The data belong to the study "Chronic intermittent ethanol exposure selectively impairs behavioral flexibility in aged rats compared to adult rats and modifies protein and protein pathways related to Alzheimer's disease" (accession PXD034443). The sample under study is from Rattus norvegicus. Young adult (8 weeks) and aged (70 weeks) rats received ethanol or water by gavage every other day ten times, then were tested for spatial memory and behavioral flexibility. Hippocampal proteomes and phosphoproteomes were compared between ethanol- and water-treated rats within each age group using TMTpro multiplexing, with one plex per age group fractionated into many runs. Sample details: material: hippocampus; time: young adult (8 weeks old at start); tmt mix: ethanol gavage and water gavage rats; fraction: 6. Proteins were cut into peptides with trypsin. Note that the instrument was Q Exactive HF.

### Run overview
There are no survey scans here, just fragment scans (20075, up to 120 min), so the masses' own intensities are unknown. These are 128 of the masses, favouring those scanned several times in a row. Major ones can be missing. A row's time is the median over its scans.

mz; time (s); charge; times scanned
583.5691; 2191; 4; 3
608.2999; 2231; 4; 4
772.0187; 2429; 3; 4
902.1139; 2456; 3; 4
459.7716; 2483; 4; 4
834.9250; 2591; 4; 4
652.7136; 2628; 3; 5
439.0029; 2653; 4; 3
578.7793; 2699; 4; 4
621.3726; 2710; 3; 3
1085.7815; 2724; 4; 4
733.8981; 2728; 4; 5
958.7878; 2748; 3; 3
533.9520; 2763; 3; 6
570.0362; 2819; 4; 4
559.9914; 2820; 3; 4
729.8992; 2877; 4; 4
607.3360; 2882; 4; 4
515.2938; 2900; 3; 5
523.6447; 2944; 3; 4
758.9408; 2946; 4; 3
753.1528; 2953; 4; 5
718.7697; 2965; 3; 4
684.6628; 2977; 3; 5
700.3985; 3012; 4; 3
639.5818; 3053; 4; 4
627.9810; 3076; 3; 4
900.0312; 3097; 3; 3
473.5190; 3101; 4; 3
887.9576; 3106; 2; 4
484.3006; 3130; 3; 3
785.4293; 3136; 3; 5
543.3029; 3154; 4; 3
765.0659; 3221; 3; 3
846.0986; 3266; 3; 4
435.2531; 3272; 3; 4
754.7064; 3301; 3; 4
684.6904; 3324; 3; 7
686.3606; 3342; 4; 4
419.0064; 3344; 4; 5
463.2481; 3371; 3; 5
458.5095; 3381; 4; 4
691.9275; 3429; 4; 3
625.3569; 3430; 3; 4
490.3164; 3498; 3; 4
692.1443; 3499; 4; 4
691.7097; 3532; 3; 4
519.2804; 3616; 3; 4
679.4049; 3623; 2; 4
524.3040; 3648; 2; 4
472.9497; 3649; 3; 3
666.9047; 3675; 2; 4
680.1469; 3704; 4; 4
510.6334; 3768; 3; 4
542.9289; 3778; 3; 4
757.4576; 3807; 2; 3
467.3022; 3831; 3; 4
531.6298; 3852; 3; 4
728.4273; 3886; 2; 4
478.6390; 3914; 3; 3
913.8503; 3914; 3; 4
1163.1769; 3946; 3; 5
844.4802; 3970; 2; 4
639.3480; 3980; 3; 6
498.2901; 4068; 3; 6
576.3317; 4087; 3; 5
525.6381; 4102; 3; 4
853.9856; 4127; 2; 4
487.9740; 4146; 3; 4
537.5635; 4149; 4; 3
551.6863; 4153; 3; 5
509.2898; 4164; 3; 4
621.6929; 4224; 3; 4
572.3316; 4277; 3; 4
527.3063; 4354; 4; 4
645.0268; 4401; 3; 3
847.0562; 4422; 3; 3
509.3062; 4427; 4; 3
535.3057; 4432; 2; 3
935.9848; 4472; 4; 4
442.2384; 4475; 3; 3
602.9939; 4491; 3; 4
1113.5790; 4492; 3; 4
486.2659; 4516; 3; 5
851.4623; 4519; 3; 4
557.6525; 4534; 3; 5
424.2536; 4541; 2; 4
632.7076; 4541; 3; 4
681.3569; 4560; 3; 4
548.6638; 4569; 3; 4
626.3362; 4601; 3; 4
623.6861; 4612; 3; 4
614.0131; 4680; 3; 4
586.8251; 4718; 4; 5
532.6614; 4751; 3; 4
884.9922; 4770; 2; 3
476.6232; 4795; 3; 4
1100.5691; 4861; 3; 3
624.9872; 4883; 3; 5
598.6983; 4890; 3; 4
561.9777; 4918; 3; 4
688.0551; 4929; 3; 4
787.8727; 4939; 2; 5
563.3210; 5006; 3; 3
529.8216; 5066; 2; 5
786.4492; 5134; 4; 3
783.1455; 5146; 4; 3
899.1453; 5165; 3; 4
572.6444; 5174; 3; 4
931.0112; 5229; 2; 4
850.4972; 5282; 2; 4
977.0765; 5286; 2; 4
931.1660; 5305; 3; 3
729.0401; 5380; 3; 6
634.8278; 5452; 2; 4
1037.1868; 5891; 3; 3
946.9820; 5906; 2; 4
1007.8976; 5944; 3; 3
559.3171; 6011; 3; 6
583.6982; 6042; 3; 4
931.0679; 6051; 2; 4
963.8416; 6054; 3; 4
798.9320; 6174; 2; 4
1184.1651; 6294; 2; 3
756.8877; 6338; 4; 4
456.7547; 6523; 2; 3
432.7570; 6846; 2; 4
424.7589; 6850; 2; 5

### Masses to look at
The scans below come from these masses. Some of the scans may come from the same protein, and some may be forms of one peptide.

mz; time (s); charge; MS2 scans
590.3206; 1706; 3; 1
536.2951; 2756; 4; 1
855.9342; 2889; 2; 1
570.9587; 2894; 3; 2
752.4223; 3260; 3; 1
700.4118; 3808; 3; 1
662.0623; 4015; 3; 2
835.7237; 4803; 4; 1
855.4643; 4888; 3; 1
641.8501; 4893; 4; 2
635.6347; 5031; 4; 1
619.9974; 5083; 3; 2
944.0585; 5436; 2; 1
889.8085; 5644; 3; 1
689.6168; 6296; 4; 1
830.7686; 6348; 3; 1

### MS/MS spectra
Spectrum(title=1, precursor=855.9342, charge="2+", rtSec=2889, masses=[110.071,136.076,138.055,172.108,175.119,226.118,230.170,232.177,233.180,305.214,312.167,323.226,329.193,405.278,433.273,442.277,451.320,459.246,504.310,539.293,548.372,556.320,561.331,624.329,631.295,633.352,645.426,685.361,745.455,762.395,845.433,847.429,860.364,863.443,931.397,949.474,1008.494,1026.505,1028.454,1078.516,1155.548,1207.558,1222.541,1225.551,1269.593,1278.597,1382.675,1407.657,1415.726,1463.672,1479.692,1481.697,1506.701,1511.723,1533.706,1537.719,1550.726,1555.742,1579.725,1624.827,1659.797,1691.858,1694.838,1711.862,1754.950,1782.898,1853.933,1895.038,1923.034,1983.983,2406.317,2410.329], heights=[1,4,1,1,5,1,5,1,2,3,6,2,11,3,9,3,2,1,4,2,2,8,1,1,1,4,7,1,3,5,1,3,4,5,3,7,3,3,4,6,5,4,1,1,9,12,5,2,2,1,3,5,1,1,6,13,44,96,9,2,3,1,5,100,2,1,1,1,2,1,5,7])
Candidate sequences:
1) (+304.21)-QAEETYENIPGR, near certain
Source protein: Importin 5 (Ipo5, A0ABK0LAL4)
Peak assignments:
175.119: y1
329.193: y3
442.277: y4
556.320: y5
685.361: y6
949.474: y8
1078.516: y9
1207.558: y10
1278.597: y11
433.273: b1
504.310: b2
633.352: b3
762.395: b4
863.443: b5
1026.505: b6
1155.548: b7
1269.593: b8
1382.675: b9
312.167: y3-NH3
539.293: y5-NH3
845.433: b5-H2O
1008.494: b6-H2O
405.278: a1
136.076: imm. Y
305.214: cleaved tag

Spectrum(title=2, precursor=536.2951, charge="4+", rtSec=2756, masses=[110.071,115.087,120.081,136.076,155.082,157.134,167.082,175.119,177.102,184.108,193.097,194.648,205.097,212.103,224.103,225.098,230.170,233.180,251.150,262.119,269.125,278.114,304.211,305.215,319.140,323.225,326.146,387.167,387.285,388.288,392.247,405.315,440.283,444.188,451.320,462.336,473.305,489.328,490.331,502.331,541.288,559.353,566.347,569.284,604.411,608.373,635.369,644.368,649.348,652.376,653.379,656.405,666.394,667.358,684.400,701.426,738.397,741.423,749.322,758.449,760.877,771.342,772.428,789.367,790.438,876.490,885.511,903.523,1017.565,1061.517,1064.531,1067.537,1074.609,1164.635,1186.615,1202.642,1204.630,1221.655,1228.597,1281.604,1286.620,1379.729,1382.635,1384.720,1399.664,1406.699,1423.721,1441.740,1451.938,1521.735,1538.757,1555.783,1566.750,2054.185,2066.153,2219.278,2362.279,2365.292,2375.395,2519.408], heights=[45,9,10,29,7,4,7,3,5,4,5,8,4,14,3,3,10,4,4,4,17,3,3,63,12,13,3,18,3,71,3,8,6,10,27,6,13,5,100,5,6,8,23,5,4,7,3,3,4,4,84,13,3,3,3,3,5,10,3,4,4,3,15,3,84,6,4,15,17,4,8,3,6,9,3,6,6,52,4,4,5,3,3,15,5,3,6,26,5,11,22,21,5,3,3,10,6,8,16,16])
Candidate sequences:
1) (+304.21)-KGPNGYGFNLHSDK(+304.21), near certain
Source protein: Na(+)/H(+) exchange regulatory cofactor NHE-RF1 (Nherf1, Q9JJ19)
Peak assignments:
451.320: y1
566.347: y2
653.379: y3
790.438: y4
903.523: y5
1017.565: y6
1164.635: y7
1221.655: y8
1384.720: y9
1441.740: y10
1555.783: y11
490.331: b2
701.426: b4
758.449: b5
635.369: y3-H2O
772.428: y4-H2O
885.511: y5-H2O
1204.630: y8-NH3
1423.721: y10-H2O
1538.757: y11-NH3
473.305: b2-NH3
684.400: b4-NH3
741.423: b5-NH3
405.315: a1
462.336: a2
155.082: int. GP
177.102: int. GF-CO
184.108: int. PN-CO
205.097: int. GF
212.103: int. PN
225.098: int. HS
251.150: int. LH
262.119: int. FN
269.125: int. GPN
278.114: int. GYG
319.140: int. GFN
326.146: int. GPNG
110.071: imm. H
120.081: imm. F
136.076: imm. Y
305.215: cleaved tag

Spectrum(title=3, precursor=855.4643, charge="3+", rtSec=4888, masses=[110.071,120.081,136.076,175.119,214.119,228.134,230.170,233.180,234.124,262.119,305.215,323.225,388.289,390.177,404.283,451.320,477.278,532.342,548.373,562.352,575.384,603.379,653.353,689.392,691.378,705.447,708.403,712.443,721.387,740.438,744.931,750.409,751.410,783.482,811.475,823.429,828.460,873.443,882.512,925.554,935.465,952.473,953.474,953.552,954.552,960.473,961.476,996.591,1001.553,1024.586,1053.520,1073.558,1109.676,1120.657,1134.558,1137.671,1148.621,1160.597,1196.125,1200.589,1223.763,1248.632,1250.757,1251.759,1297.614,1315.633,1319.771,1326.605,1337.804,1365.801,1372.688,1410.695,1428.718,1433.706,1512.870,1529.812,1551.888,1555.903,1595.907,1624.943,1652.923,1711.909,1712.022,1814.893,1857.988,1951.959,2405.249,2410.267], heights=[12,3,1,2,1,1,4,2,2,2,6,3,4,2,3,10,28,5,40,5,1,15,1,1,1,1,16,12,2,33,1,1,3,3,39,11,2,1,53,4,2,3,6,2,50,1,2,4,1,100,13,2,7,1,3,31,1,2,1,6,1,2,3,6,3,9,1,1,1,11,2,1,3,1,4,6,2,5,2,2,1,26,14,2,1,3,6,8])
Candidate sequences:
1) (+304.21)-VQAHAAAALINFTEDC(+57.02)PK(+304.21), near certain
Source protein: Importin 5 (Ipo5, A0ABK0LAL4)
Peak assignments:
451.320: y1
548.373: y2
708.403: y3
823.429: y4
952.473: y5
1053.520: y6
1200.589: y7
404.283: b1
532.342: b2
603.379: b3
740.438: b4
811.475: b5
882.512: b6
953.552: b7
477.278: b7 2+
1024.586: b8
1137.671: b9
1250.757: b10
691.378: y3-NH3
1297.614: y8-NH3
1410.695: y9-NH3
575.384: a3
712.443: a4
783.482: a5
925.554: a7
996.591: a8
1109.676: a9
214.119: int. AAA
228.134: int. IN
234.124: int. NF-CO
262.119: int. NF
110.071: imm. H
120.081: imm. F
305.215: cleaved tag

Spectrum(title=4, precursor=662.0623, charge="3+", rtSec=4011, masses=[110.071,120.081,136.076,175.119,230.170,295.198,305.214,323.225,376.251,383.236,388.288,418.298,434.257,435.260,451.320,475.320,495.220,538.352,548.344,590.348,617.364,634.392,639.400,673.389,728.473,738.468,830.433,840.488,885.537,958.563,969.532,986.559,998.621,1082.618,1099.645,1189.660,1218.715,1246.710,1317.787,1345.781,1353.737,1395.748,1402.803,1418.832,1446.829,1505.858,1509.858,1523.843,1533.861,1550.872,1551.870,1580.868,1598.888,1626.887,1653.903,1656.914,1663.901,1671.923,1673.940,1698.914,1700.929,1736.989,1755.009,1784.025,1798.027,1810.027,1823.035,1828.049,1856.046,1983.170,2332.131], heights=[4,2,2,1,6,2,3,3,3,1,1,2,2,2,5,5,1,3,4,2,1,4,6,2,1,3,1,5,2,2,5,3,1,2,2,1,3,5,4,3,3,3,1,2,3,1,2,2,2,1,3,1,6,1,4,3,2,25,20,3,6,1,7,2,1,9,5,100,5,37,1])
Candidate sequences:
1) (+304.21)-AVPREELFVTSK(+304.21), near certain
Source protein: Aldo-keto reductase family 1 member A1 (Akr1a1, P51635)
Peak assignments:
451.320: y1
538.352: y2
639.400: y3
738.468: y4
885.537: y5
998.621: y6
1509.858: y10
376.251: b1
475.320: b2
728.473: b4
986.559: b6
1099.645: b7
1246.710: b8
1345.781: b9
673.389: b9 2+
1446.829: b10
1533.861: b11
840.488: b5-NH3
969.532: b6-NH3
1082.618: b7-NH3
958.563: a6
1218.715: a8
1317.787: a9
1418.832: a10
1505.858: a11
120.081: imm. F
305.214: cleaved tag

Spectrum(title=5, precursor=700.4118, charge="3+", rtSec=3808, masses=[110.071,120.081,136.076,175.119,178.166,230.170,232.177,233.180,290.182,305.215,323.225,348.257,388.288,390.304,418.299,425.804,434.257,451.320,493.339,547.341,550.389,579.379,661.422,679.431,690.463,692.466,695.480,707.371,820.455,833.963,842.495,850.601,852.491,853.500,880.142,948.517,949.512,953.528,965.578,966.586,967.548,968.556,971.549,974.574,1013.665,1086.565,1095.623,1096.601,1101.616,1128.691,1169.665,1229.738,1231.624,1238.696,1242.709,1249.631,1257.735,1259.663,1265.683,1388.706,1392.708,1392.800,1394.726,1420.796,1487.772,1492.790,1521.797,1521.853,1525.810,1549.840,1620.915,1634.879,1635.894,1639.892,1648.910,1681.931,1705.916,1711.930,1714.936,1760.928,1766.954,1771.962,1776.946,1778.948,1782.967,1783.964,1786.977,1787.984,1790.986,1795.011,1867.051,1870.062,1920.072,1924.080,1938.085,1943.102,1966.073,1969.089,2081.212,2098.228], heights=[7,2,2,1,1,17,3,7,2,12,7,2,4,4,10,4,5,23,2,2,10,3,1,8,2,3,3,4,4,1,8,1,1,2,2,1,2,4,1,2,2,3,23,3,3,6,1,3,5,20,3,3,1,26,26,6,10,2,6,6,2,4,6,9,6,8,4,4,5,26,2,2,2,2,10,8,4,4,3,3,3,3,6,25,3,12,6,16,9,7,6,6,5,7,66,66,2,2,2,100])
Candidate sequences:
1) (+304.21)-IK(+304.21)YDEYEVK(+304.21), near certain
Source protein: Endoplasmic reticulum membrane adapter protein XK (Xk, Q5GH61)
Peak assignments:
451.320: y1
550.389: y2
679.431: y3
842.495: y4
1086.565: y6
1249.631: y7
1681.931: y8
418.299: b1
850.601: b2
425.804: b2 2+
1013.665: b3
1128.691: b4
1257.735: b5
1420.796: b6
1549.840: b7
1648.910: b8
661.422: y3-H2O
953.528: y5-H2O
1231.624: y7-H2O
390.304: a1
1229.738: a5
1392.800: a6
1521.853: a7
1620.915: a8
136.076: imm. Y
305.215: cleaved tag

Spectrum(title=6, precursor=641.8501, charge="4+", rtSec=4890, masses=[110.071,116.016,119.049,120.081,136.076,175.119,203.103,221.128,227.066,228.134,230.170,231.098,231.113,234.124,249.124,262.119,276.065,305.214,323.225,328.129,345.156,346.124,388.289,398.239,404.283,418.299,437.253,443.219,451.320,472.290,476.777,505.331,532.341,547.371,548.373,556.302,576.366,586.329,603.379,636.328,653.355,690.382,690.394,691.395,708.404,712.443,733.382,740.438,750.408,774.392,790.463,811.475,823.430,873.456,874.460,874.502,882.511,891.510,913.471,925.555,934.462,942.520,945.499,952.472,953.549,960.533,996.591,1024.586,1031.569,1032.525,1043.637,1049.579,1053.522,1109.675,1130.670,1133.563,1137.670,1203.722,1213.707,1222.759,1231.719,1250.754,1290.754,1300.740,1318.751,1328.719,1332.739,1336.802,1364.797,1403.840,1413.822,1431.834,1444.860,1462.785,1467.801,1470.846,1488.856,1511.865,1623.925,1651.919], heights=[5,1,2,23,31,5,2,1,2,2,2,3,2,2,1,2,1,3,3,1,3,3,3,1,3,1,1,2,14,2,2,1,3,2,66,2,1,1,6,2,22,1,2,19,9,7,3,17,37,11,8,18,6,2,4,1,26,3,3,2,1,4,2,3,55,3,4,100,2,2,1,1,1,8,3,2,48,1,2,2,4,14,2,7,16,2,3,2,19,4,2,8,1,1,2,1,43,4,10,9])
Same neutral mass as scan 3, at another charge and at about the same time. Recurring here: that scan's b9, b10, y1, y2, y3, y4, y5 and y6.
Candidate sequences:
1) (+304.21)-VQAHAAAALINFTEDC(+57.02)PK(+304.21), near certain
Source protein: Importin 5 (Ipo5, A0ABK0LAL4)
Peak assignments:
451.320: y1
548.373: y2
708.404: y3
823.430: y4
952.472: y5
1053.522: y6
404.283: b1
532.341: b2
603.379: b3
740.438: b4
811.475: b5
882.511: b6
953.549: b7
1024.586: b8
1137.670: b9
1250.754: b10
1364.797: b11
1511.865: b12
690.394: y3-H2O
934.462: y5-H2O
712.443: a4
925.555: a7
996.591: a8
1109.675: a9
1222.759: a10
1336.802: a11
203.103: int. TE-CO
221.128: int. FT-CO
228.134: int. IN
231.098: int. TE
231.113: int. FT-H2O
234.124: int. NF-CO
249.124: int. FT
262.119: int. NF
276.065: int. DC(+57.02)
346.124: int. TED
110.071: imm. H
120.081: imm. F
305.214: cleaved tag

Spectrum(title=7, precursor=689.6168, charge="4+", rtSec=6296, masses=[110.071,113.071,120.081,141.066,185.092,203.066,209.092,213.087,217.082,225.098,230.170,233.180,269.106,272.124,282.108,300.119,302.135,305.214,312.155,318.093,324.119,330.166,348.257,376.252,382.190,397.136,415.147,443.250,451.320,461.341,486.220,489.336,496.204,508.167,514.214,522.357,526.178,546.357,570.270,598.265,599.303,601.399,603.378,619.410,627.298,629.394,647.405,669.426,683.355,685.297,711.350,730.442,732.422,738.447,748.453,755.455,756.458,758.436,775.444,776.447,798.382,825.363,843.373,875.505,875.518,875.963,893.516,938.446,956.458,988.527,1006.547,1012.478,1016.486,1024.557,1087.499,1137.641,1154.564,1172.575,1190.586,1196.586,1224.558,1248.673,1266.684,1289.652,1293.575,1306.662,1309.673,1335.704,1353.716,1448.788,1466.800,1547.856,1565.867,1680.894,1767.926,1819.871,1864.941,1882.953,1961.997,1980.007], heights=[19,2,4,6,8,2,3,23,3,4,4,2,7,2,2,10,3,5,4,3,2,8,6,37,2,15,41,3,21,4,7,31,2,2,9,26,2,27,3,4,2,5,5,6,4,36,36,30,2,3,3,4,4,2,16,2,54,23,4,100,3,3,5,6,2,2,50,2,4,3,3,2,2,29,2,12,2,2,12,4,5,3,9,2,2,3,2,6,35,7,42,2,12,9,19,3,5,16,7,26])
Candidate sequences:
1) (+304.21)-AIGTEPDSDVLSEIMHSFAK(+304.21), near certain
Source protein: Importin 5 (Ipo5, A0ABK0LAL4)
Peak assignments:
451.320: y1
522.357: y2
669.426: y3
756.458: y4
893.516: y5
1024.557: y6
1137.641: y7
1266.684: y8
1353.716: y9
1466.800: y10
1565.867: y11
1680.894: y12
1767.926: y13
1882.953: y14
1980.007: y15
376.252: b1
489.336: b2
546.357: b3
647.405: b4
776.447: b5
988.527: b7
1190.586: b9
1289.652: b10
738.447: y4-H2O
875.505: y5-H2O
1006.547: y6-H2O
1248.673: y8-H2O
1335.704: y9-H2O
1448.788: y10-H2O
1547.856: y11-H2O
1864.941: y14-H2O
1961.997: y15-H2O
629.394: b4-H2O
758.436: b5-H2O
1172.575: b9-H2O
348.257: a1
461.341: a2
619.410: a4
748.453: a5
185.092: int. PD-CO
203.066: int. DS
213.087: int. PD
217.082: int. SE
225.098: int. HS
269.106: int. MH
282.108: int. PDS-H2O
300.119: int. PDS
302.135: int. SDV
312.155: int. LSE-H2O
318.093: int. DSD
330.166: int. LSE
382.190: int. IMH
415.147: int. PDSD
443.250: int. LSEI
514.214: int. PDSDV
627.298: int. PDSDVL
110.071: imm. H
120.081: imm. F
305.214: cleaved tag

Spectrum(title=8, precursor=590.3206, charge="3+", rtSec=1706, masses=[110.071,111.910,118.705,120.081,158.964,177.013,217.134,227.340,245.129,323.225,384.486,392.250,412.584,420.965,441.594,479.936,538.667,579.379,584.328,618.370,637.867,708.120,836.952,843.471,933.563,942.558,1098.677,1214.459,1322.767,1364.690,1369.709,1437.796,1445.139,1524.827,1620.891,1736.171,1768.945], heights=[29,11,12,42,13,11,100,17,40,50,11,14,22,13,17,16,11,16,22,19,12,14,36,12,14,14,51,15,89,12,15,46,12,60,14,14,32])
Candidate sequences: unknown

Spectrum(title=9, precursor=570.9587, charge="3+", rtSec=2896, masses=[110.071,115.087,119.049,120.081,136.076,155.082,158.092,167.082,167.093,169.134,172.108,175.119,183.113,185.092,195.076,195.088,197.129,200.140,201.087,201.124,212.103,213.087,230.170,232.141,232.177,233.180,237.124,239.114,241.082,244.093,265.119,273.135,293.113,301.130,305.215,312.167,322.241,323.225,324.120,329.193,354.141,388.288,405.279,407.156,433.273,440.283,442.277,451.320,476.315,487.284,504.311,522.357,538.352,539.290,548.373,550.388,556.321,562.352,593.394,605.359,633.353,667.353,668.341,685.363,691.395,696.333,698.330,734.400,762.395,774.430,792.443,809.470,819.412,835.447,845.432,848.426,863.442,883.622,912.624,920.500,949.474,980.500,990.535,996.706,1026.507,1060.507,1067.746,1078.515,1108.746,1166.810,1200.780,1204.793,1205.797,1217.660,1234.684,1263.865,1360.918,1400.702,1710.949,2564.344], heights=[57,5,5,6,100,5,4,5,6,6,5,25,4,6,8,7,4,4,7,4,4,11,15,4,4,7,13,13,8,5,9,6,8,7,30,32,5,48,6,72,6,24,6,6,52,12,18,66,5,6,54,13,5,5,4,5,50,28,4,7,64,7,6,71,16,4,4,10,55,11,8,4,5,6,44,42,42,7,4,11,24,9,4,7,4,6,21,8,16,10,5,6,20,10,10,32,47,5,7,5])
Same neutral mass as scan 1, in a different charge state and at about the same time. Recurring here: that scan's b6, y1, y3, y4, y5, y6, y8 and y9.
Candidate sequences:
1) (+304.21)-QAEETYENIPGR, near certain
Source protein: Importin 5 (Ipo5, A0ABK0LAL4)
Peak assignments:
175.119: y1
232.141: y2
329.193: y3
442.277: y4
556.321: y5
685.363: y6
848.426: y7
949.474: y8
1078.515: y9
433.273: b1
504.311: b2
633.353: b3
762.395: b4
863.442: b5
1026.507: b6
158.092: y1-NH3
312.167: y3-NH3
539.290: y5-NH3
667.353: y6-H2O
668.341: y6-NH3
1060.507: y9-H2O
487.284: b2-NH3
845.432: b5-H2O
405.279: a1
476.315: a2
605.359: a3
734.400: a4
835.447: a5
155.082: int. PG
201.087: int. AE
237.124: int. TY-CO
244.093: int. EN
265.119: int. TY
293.113: int. YE
407.156: int. YEN
136.076: imm. Y
305.215: cleaved tag

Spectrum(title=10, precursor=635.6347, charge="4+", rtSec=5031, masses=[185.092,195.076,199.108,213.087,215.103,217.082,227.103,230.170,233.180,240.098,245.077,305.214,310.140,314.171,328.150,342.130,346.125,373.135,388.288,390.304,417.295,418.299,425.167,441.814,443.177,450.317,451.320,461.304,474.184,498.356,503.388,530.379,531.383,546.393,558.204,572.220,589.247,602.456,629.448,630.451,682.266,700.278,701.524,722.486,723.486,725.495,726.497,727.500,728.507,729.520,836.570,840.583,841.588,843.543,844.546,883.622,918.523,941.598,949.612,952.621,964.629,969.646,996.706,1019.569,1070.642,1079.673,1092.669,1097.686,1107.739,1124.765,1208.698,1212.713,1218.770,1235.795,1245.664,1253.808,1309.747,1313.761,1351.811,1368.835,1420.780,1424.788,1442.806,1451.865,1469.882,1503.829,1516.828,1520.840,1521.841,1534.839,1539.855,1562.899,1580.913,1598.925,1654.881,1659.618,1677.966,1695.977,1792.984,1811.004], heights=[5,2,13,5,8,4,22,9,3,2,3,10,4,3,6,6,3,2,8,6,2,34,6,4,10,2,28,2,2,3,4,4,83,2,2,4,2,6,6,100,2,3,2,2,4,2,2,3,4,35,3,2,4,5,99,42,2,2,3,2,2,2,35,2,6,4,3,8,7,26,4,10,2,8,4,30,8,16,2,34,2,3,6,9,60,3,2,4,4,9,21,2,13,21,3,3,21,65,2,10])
Candidate sequences:
1) (+304.21)-LLVVDPETDEQLK(+304.21)K(+304.21), near certain
Source protein: Na(+)/H(+) exchange regulatory cofactor NHE-RF1 (Nherf1, Q9JJ19)
Peak assignments:
451.320: y1
883.622: y2
996.706: y3
1124.765: y4
1253.808: y5
1368.835: y6
1469.882: y7
1598.925: y8
1695.977: y9
1811.004: y10
418.299: b1
531.383: b2
630.451: b3
729.520: b4
844.546: b5
941.598: b6
1070.642: b7
1107.739: y4-NH3
1235.795: y5-H2O
1351.811: y6-NH3
1451.865: y7-H2O
1580.913: y8-H2O
1677.966: y9-H2O
1792.984: y10-H2O
390.304: a1
503.388: a2
602.456: a3
701.524: a4
185.092: int. DP-CO
199.108: int. PE-CO
213.087: int. DP
215.103: int. VD
217.082: int. TD
227.103: int. PE
245.077: int. DE
310.140: int. PET-H2O
314.171: int. VVD
328.150: int. PET
342.130: int. DPE
346.125: int. ETD
373.135: int. DEQ
443.177: int. DPET
474.184: int. TDEQ
546.393: int. LK(+304.21)
572.220: int. PETDE
700.278: int. PETDEQ
305.214: cleaved tag

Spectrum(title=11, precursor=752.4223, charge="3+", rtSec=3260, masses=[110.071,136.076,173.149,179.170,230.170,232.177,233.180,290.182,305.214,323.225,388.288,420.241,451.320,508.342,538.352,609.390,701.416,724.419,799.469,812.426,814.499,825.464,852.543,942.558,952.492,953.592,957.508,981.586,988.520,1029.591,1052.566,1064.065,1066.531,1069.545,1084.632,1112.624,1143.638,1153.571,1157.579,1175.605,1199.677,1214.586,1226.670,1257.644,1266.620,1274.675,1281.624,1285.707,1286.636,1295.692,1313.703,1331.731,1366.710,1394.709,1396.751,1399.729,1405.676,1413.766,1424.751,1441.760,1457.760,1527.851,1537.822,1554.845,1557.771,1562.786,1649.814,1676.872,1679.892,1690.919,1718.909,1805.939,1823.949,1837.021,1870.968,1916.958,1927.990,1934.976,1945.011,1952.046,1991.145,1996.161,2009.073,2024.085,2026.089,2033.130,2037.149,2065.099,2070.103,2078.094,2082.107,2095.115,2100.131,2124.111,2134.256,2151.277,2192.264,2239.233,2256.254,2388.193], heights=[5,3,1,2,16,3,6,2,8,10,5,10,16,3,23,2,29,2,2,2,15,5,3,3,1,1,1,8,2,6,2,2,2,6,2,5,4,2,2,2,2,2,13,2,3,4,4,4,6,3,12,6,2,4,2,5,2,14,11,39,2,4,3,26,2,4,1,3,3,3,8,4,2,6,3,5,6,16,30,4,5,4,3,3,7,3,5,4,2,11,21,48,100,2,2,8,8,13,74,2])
Candidate sequences:
1) (+304.21)-DK(+304.21)EMNSQLYSK(+304.21), near certain
Source protein: Probable phospholipid-transporting ATPase IIB (Atp9b, D4ABB8)
Peak assignments:
451.320: y1
538.352: y2
701.416: y3
814.499: y4
942.558: y5
1029.591: y6
1143.638: y7
1274.675: y8
420.241: b1
852.543: b2
981.586: b3
1112.624: b4
1226.670: b5
1313.703: b6
1441.760: b7
1554.845: b8
1257.644: y8-NH3
1295.692: b6-H2O
1537.822: b8-NH3
953.592: a3
1084.632: a4
1285.707: a6
1413.766: a7
136.076: imm. Y
305.214: cleaved tag

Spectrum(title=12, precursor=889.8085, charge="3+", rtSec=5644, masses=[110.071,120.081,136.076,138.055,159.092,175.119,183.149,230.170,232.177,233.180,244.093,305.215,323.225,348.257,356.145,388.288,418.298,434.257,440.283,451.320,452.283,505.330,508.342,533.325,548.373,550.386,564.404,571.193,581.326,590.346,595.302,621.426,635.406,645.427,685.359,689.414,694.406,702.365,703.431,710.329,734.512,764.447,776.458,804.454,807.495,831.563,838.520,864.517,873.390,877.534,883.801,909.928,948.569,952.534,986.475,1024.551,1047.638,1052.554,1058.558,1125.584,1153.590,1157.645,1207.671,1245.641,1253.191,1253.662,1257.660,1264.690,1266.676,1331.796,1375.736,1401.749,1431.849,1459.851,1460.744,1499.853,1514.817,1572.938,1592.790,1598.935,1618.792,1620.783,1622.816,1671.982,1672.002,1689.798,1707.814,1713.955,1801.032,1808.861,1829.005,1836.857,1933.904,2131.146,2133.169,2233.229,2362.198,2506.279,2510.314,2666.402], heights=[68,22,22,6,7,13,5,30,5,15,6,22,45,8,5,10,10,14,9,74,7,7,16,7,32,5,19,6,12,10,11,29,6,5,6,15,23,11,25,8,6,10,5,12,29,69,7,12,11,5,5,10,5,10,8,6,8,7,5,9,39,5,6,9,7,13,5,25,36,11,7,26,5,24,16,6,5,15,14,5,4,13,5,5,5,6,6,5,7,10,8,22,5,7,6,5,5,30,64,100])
Candidate sequences:
1) (+304.21)-FELLGC(+57.02)ELHGC(+57.02)SEPLGLK(+304.21), near certain
Source protein: Lactadherin (Mfge8, P70490)
Peak assignments:
451.320: y1
564.404: y2
621.426: y3
734.512: y4
831.563: y5
1047.638: y7
1207.671: y8
1264.690: y9
1401.749: y10
452.283: b1
581.326: b2
694.406: b3
807.495: b4
864.517: b5
1024.551: b6
1153.590: b7
1266.676: b8
702.365: b9 2+
1460.744: b10
1620.783: b11
1707.814: b12
1836.857: b13
1933.904: b14
1689.798: b12-H2O
909.928: b13-H2O 2+
1592.790: a11
1808.861: a13
883.801: p-H2O 3+
110.071: imm. H
120.081: imm. F
305.215: cleaved tag

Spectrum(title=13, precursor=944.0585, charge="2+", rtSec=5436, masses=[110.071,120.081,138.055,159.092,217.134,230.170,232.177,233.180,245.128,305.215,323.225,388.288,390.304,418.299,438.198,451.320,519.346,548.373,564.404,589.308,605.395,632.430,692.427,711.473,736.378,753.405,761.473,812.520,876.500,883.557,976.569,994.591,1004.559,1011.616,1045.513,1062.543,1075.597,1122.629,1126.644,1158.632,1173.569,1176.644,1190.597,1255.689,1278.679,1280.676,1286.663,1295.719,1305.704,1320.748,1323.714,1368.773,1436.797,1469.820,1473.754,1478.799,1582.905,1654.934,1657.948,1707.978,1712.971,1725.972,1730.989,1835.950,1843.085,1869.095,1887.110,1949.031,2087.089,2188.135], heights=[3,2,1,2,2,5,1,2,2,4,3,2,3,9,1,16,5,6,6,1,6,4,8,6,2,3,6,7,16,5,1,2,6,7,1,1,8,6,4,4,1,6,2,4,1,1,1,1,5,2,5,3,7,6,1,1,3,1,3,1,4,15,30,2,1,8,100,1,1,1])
Candidate sequences:
1) (+304.21)-LTLEDQATFIK(+304.21), near certain
Source protein: Dystroglycan 1 (Dag1, F1M8K0)
Peak assignments:
451.320: y1
564.404: y2
711.473: y3
812.520: y4
883.557: y5
1011.616: y6
1126.644: y7
1255.689: y8
1368.773: y9
1469.820: y10
418.299: b1
519.346: b2
632.430: b3
761.473: b4
876.500: b5
1004.559: b6
1075.597: b7
1176.644: b8
1323.714: b9
1436.797: b10
994.591: y6-NH3
1158.632: b8-H2O
1305.704: b9-H2O
390.304: a1
976.569: a6
1295.719: a9
1887.110: p
120.081: imm. F
305.215: cleaved tag

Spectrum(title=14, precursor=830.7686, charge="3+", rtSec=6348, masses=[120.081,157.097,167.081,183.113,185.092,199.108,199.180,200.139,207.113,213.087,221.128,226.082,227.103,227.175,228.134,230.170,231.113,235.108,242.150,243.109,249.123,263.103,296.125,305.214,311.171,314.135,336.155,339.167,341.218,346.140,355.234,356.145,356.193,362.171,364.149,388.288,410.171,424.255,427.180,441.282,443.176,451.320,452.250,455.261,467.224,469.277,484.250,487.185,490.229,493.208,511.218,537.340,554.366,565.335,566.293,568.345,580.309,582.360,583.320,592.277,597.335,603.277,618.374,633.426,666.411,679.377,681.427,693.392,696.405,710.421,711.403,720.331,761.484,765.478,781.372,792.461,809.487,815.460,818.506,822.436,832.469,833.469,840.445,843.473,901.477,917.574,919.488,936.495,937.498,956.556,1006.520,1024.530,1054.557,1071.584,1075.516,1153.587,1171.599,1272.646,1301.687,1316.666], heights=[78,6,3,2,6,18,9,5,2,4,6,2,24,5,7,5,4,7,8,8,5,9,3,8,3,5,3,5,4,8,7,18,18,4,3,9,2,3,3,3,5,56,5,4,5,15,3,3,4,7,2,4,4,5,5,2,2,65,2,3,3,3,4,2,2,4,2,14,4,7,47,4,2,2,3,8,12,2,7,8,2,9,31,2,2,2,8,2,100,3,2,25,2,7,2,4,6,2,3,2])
Candidate sequences:
1) ILQNIQVFDFTFSPEEMK(+304.21), near certain
Source protein: Aldo-keto reductase family 1 member A1 (Akr1a1, P51635)
Peak assignments:
451.320: y1
711.403: y3
840.445: y4
937.498: y5
1024.530: y6
1171.599: y7
1272.646: y8
227.175: b2
355.234: b3
469.277: b4
582.360: b5
710.421: b6
809.487: b7
956.556: b8
1071.584: b9
822.436: y4-H2O
919.488: y5-H2O
1006.520: y6-H2O
1153.587: y7-H2O
452.250: b4-NH3
565.335: b5-NH3
693.392: b6-NH3
792.461: b7-NH3
1054.557: b9-NH3
1301.687: b11-H2O
199.180: a2
441.282: a4
554.366: a5
157.097: int. SP-CO
167.081: int. SP-H2O
185.092: int. SP
199.108: int. PE-CO
200.139: int. NI-CO
207.113: int. FS-CO
221.128: int. FT-CO
227.103: int. PE
228.134: int. NI
231.113: int. FT-H2O
235.108: int. FS
242.150: int. LQ
243.109: int. QN
249.123: int. FT
263.103: int. FD
296.125: int. SPE-H2O
314.135: int. SPE
336.155: int. TFS
341.218: int. IQV
346.140: int. DFT-H2O
356.145: int. PEE
356.193: int. LQN
362.171: int. VFD
364.149: int. DFT
410.171: int. FDF
443.176: int. SPEE
455.261: int. NIQV
484.250: int. QNIQ
487.185: int. PEEM
490.229: int. QVFD
511.218: int. FDFT
120.081: imm. F
305.214: cleaved tag

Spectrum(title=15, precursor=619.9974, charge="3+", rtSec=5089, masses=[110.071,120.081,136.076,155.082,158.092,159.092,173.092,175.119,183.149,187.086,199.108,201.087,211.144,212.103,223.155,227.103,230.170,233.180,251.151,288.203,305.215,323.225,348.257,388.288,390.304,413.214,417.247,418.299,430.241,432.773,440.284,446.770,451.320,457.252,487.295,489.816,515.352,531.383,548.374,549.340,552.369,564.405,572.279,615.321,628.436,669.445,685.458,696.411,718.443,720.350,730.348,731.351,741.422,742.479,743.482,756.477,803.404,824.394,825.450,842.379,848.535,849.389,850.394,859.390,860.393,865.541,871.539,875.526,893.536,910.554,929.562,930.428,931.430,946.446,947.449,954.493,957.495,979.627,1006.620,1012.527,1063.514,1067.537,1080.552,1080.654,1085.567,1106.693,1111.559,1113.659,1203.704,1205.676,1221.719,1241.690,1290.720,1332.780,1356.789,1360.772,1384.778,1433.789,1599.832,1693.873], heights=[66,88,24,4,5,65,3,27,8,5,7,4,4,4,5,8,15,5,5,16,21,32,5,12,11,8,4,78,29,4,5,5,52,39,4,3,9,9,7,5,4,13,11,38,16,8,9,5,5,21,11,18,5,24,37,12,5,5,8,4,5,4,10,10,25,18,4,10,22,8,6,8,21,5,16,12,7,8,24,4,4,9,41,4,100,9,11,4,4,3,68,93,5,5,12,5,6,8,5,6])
Candidate sequences:
1) (+304.21)-LPLGGWAEDGQPASR, near certain
Source protein: Autophagy-related protein 9A (Atg9a, Q5FWU3)
Peak assignments:
175.119: y1
430.241: y4
615.321: y6
730.348: y7
859.390: y8
930.428: y9
418.299: b1
515.352: b2
628.436: b3
685.458: b4
742.479: b5
158.092: y1-NH3
413.214: y4-NH3
910.554: b6-H2O
390.304: a1
159.092: imm. W
305.215: cleaved tag

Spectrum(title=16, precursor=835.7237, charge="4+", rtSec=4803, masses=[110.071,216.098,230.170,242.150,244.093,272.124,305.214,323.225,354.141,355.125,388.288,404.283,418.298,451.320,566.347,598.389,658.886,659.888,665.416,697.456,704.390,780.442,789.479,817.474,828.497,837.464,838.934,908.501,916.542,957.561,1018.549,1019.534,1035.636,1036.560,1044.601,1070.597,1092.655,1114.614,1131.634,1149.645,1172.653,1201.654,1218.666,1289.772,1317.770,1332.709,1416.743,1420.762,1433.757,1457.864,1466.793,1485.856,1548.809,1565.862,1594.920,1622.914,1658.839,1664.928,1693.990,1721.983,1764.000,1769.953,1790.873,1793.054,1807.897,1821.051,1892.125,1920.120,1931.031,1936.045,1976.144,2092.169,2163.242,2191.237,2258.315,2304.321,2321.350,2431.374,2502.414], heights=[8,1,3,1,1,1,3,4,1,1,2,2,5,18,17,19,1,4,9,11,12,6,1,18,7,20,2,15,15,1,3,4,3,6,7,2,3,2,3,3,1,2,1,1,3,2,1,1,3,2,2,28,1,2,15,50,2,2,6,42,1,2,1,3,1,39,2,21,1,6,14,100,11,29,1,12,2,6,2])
Candidate sequences: unknown

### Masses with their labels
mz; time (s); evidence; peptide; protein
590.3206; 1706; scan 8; unassigned; -
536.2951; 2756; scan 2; (+304.21)-KGPNGYGFNLHSDK(+304.21); Nherf1
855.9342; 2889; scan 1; (+304.21)-QAEETYENIPGR; Ipo5
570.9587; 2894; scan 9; (+304.21)-QAEETYENIPGR; Ipo5
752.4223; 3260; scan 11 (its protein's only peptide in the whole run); (+304.21)-DK(+304.21)EMNSQLYSK(+304.21); Atp9b (rests on one peptide)
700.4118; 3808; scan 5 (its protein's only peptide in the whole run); (+304.21)-IK(+304.21)YDEYEVK(+304.21); Xk (rests on one peptide)
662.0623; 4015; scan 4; (+304.21)-AVPREELFVTSK(+304.21); Akr1a1
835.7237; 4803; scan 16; unassigned; -
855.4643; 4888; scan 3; (+304.21)-VQAHAAAALINFTEDC(+57.02)PK(+304.21); Ipo5
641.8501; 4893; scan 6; (+304.21)-VQAHAAAALINFTEDC(+57.02)PK(+304.21); Ipo5
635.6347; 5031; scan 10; (+304.21)-LLVVDPETDEQLK(+304.21)K(+304.21); Nherf1
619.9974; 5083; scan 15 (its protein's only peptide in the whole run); (+304.21)-LPLGGWAEDGQPASR; Atg9a (rests on one peptide)
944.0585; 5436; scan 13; (+304.21)-LTLEDQATFIK(+304.21); Dag1
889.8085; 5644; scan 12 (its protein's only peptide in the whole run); (+304.21)-FELLGC(+57.02)ELHGC(+57.02)SEPLGLK(+304.21); Mfge8 (rests on one peptide)
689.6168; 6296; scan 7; (+304.21)-AIGTEPDSDVLSEIMHSFAK(+304.21); Ipo5
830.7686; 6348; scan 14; ILQNIQVFDFTFSPEEMK(+304.21); Akr1a1

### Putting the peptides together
- Scans 1, 3, 6, 7 and 9: 3 peptides of Importin 5 (Ipo5, A0ABK0LAL4). These scans cover residues 173-184, 603-620 and 901-920 of its 1242 residues.
- Scans 2 and 10: 2 peptides of Na(+)/H(+) exchange regulatory cofactor NHE-RF1 (Nherf1, Q9JJ19). These scans cover residues 88-101 and 156-169 of its 356 residues.
- Scans 4 and 14: 2 peptides of Aldo-keto reductase family 1 member A1 (Akr1a1, P51635). These scans cover residues 69-80 and 270-287 of its 325 residues.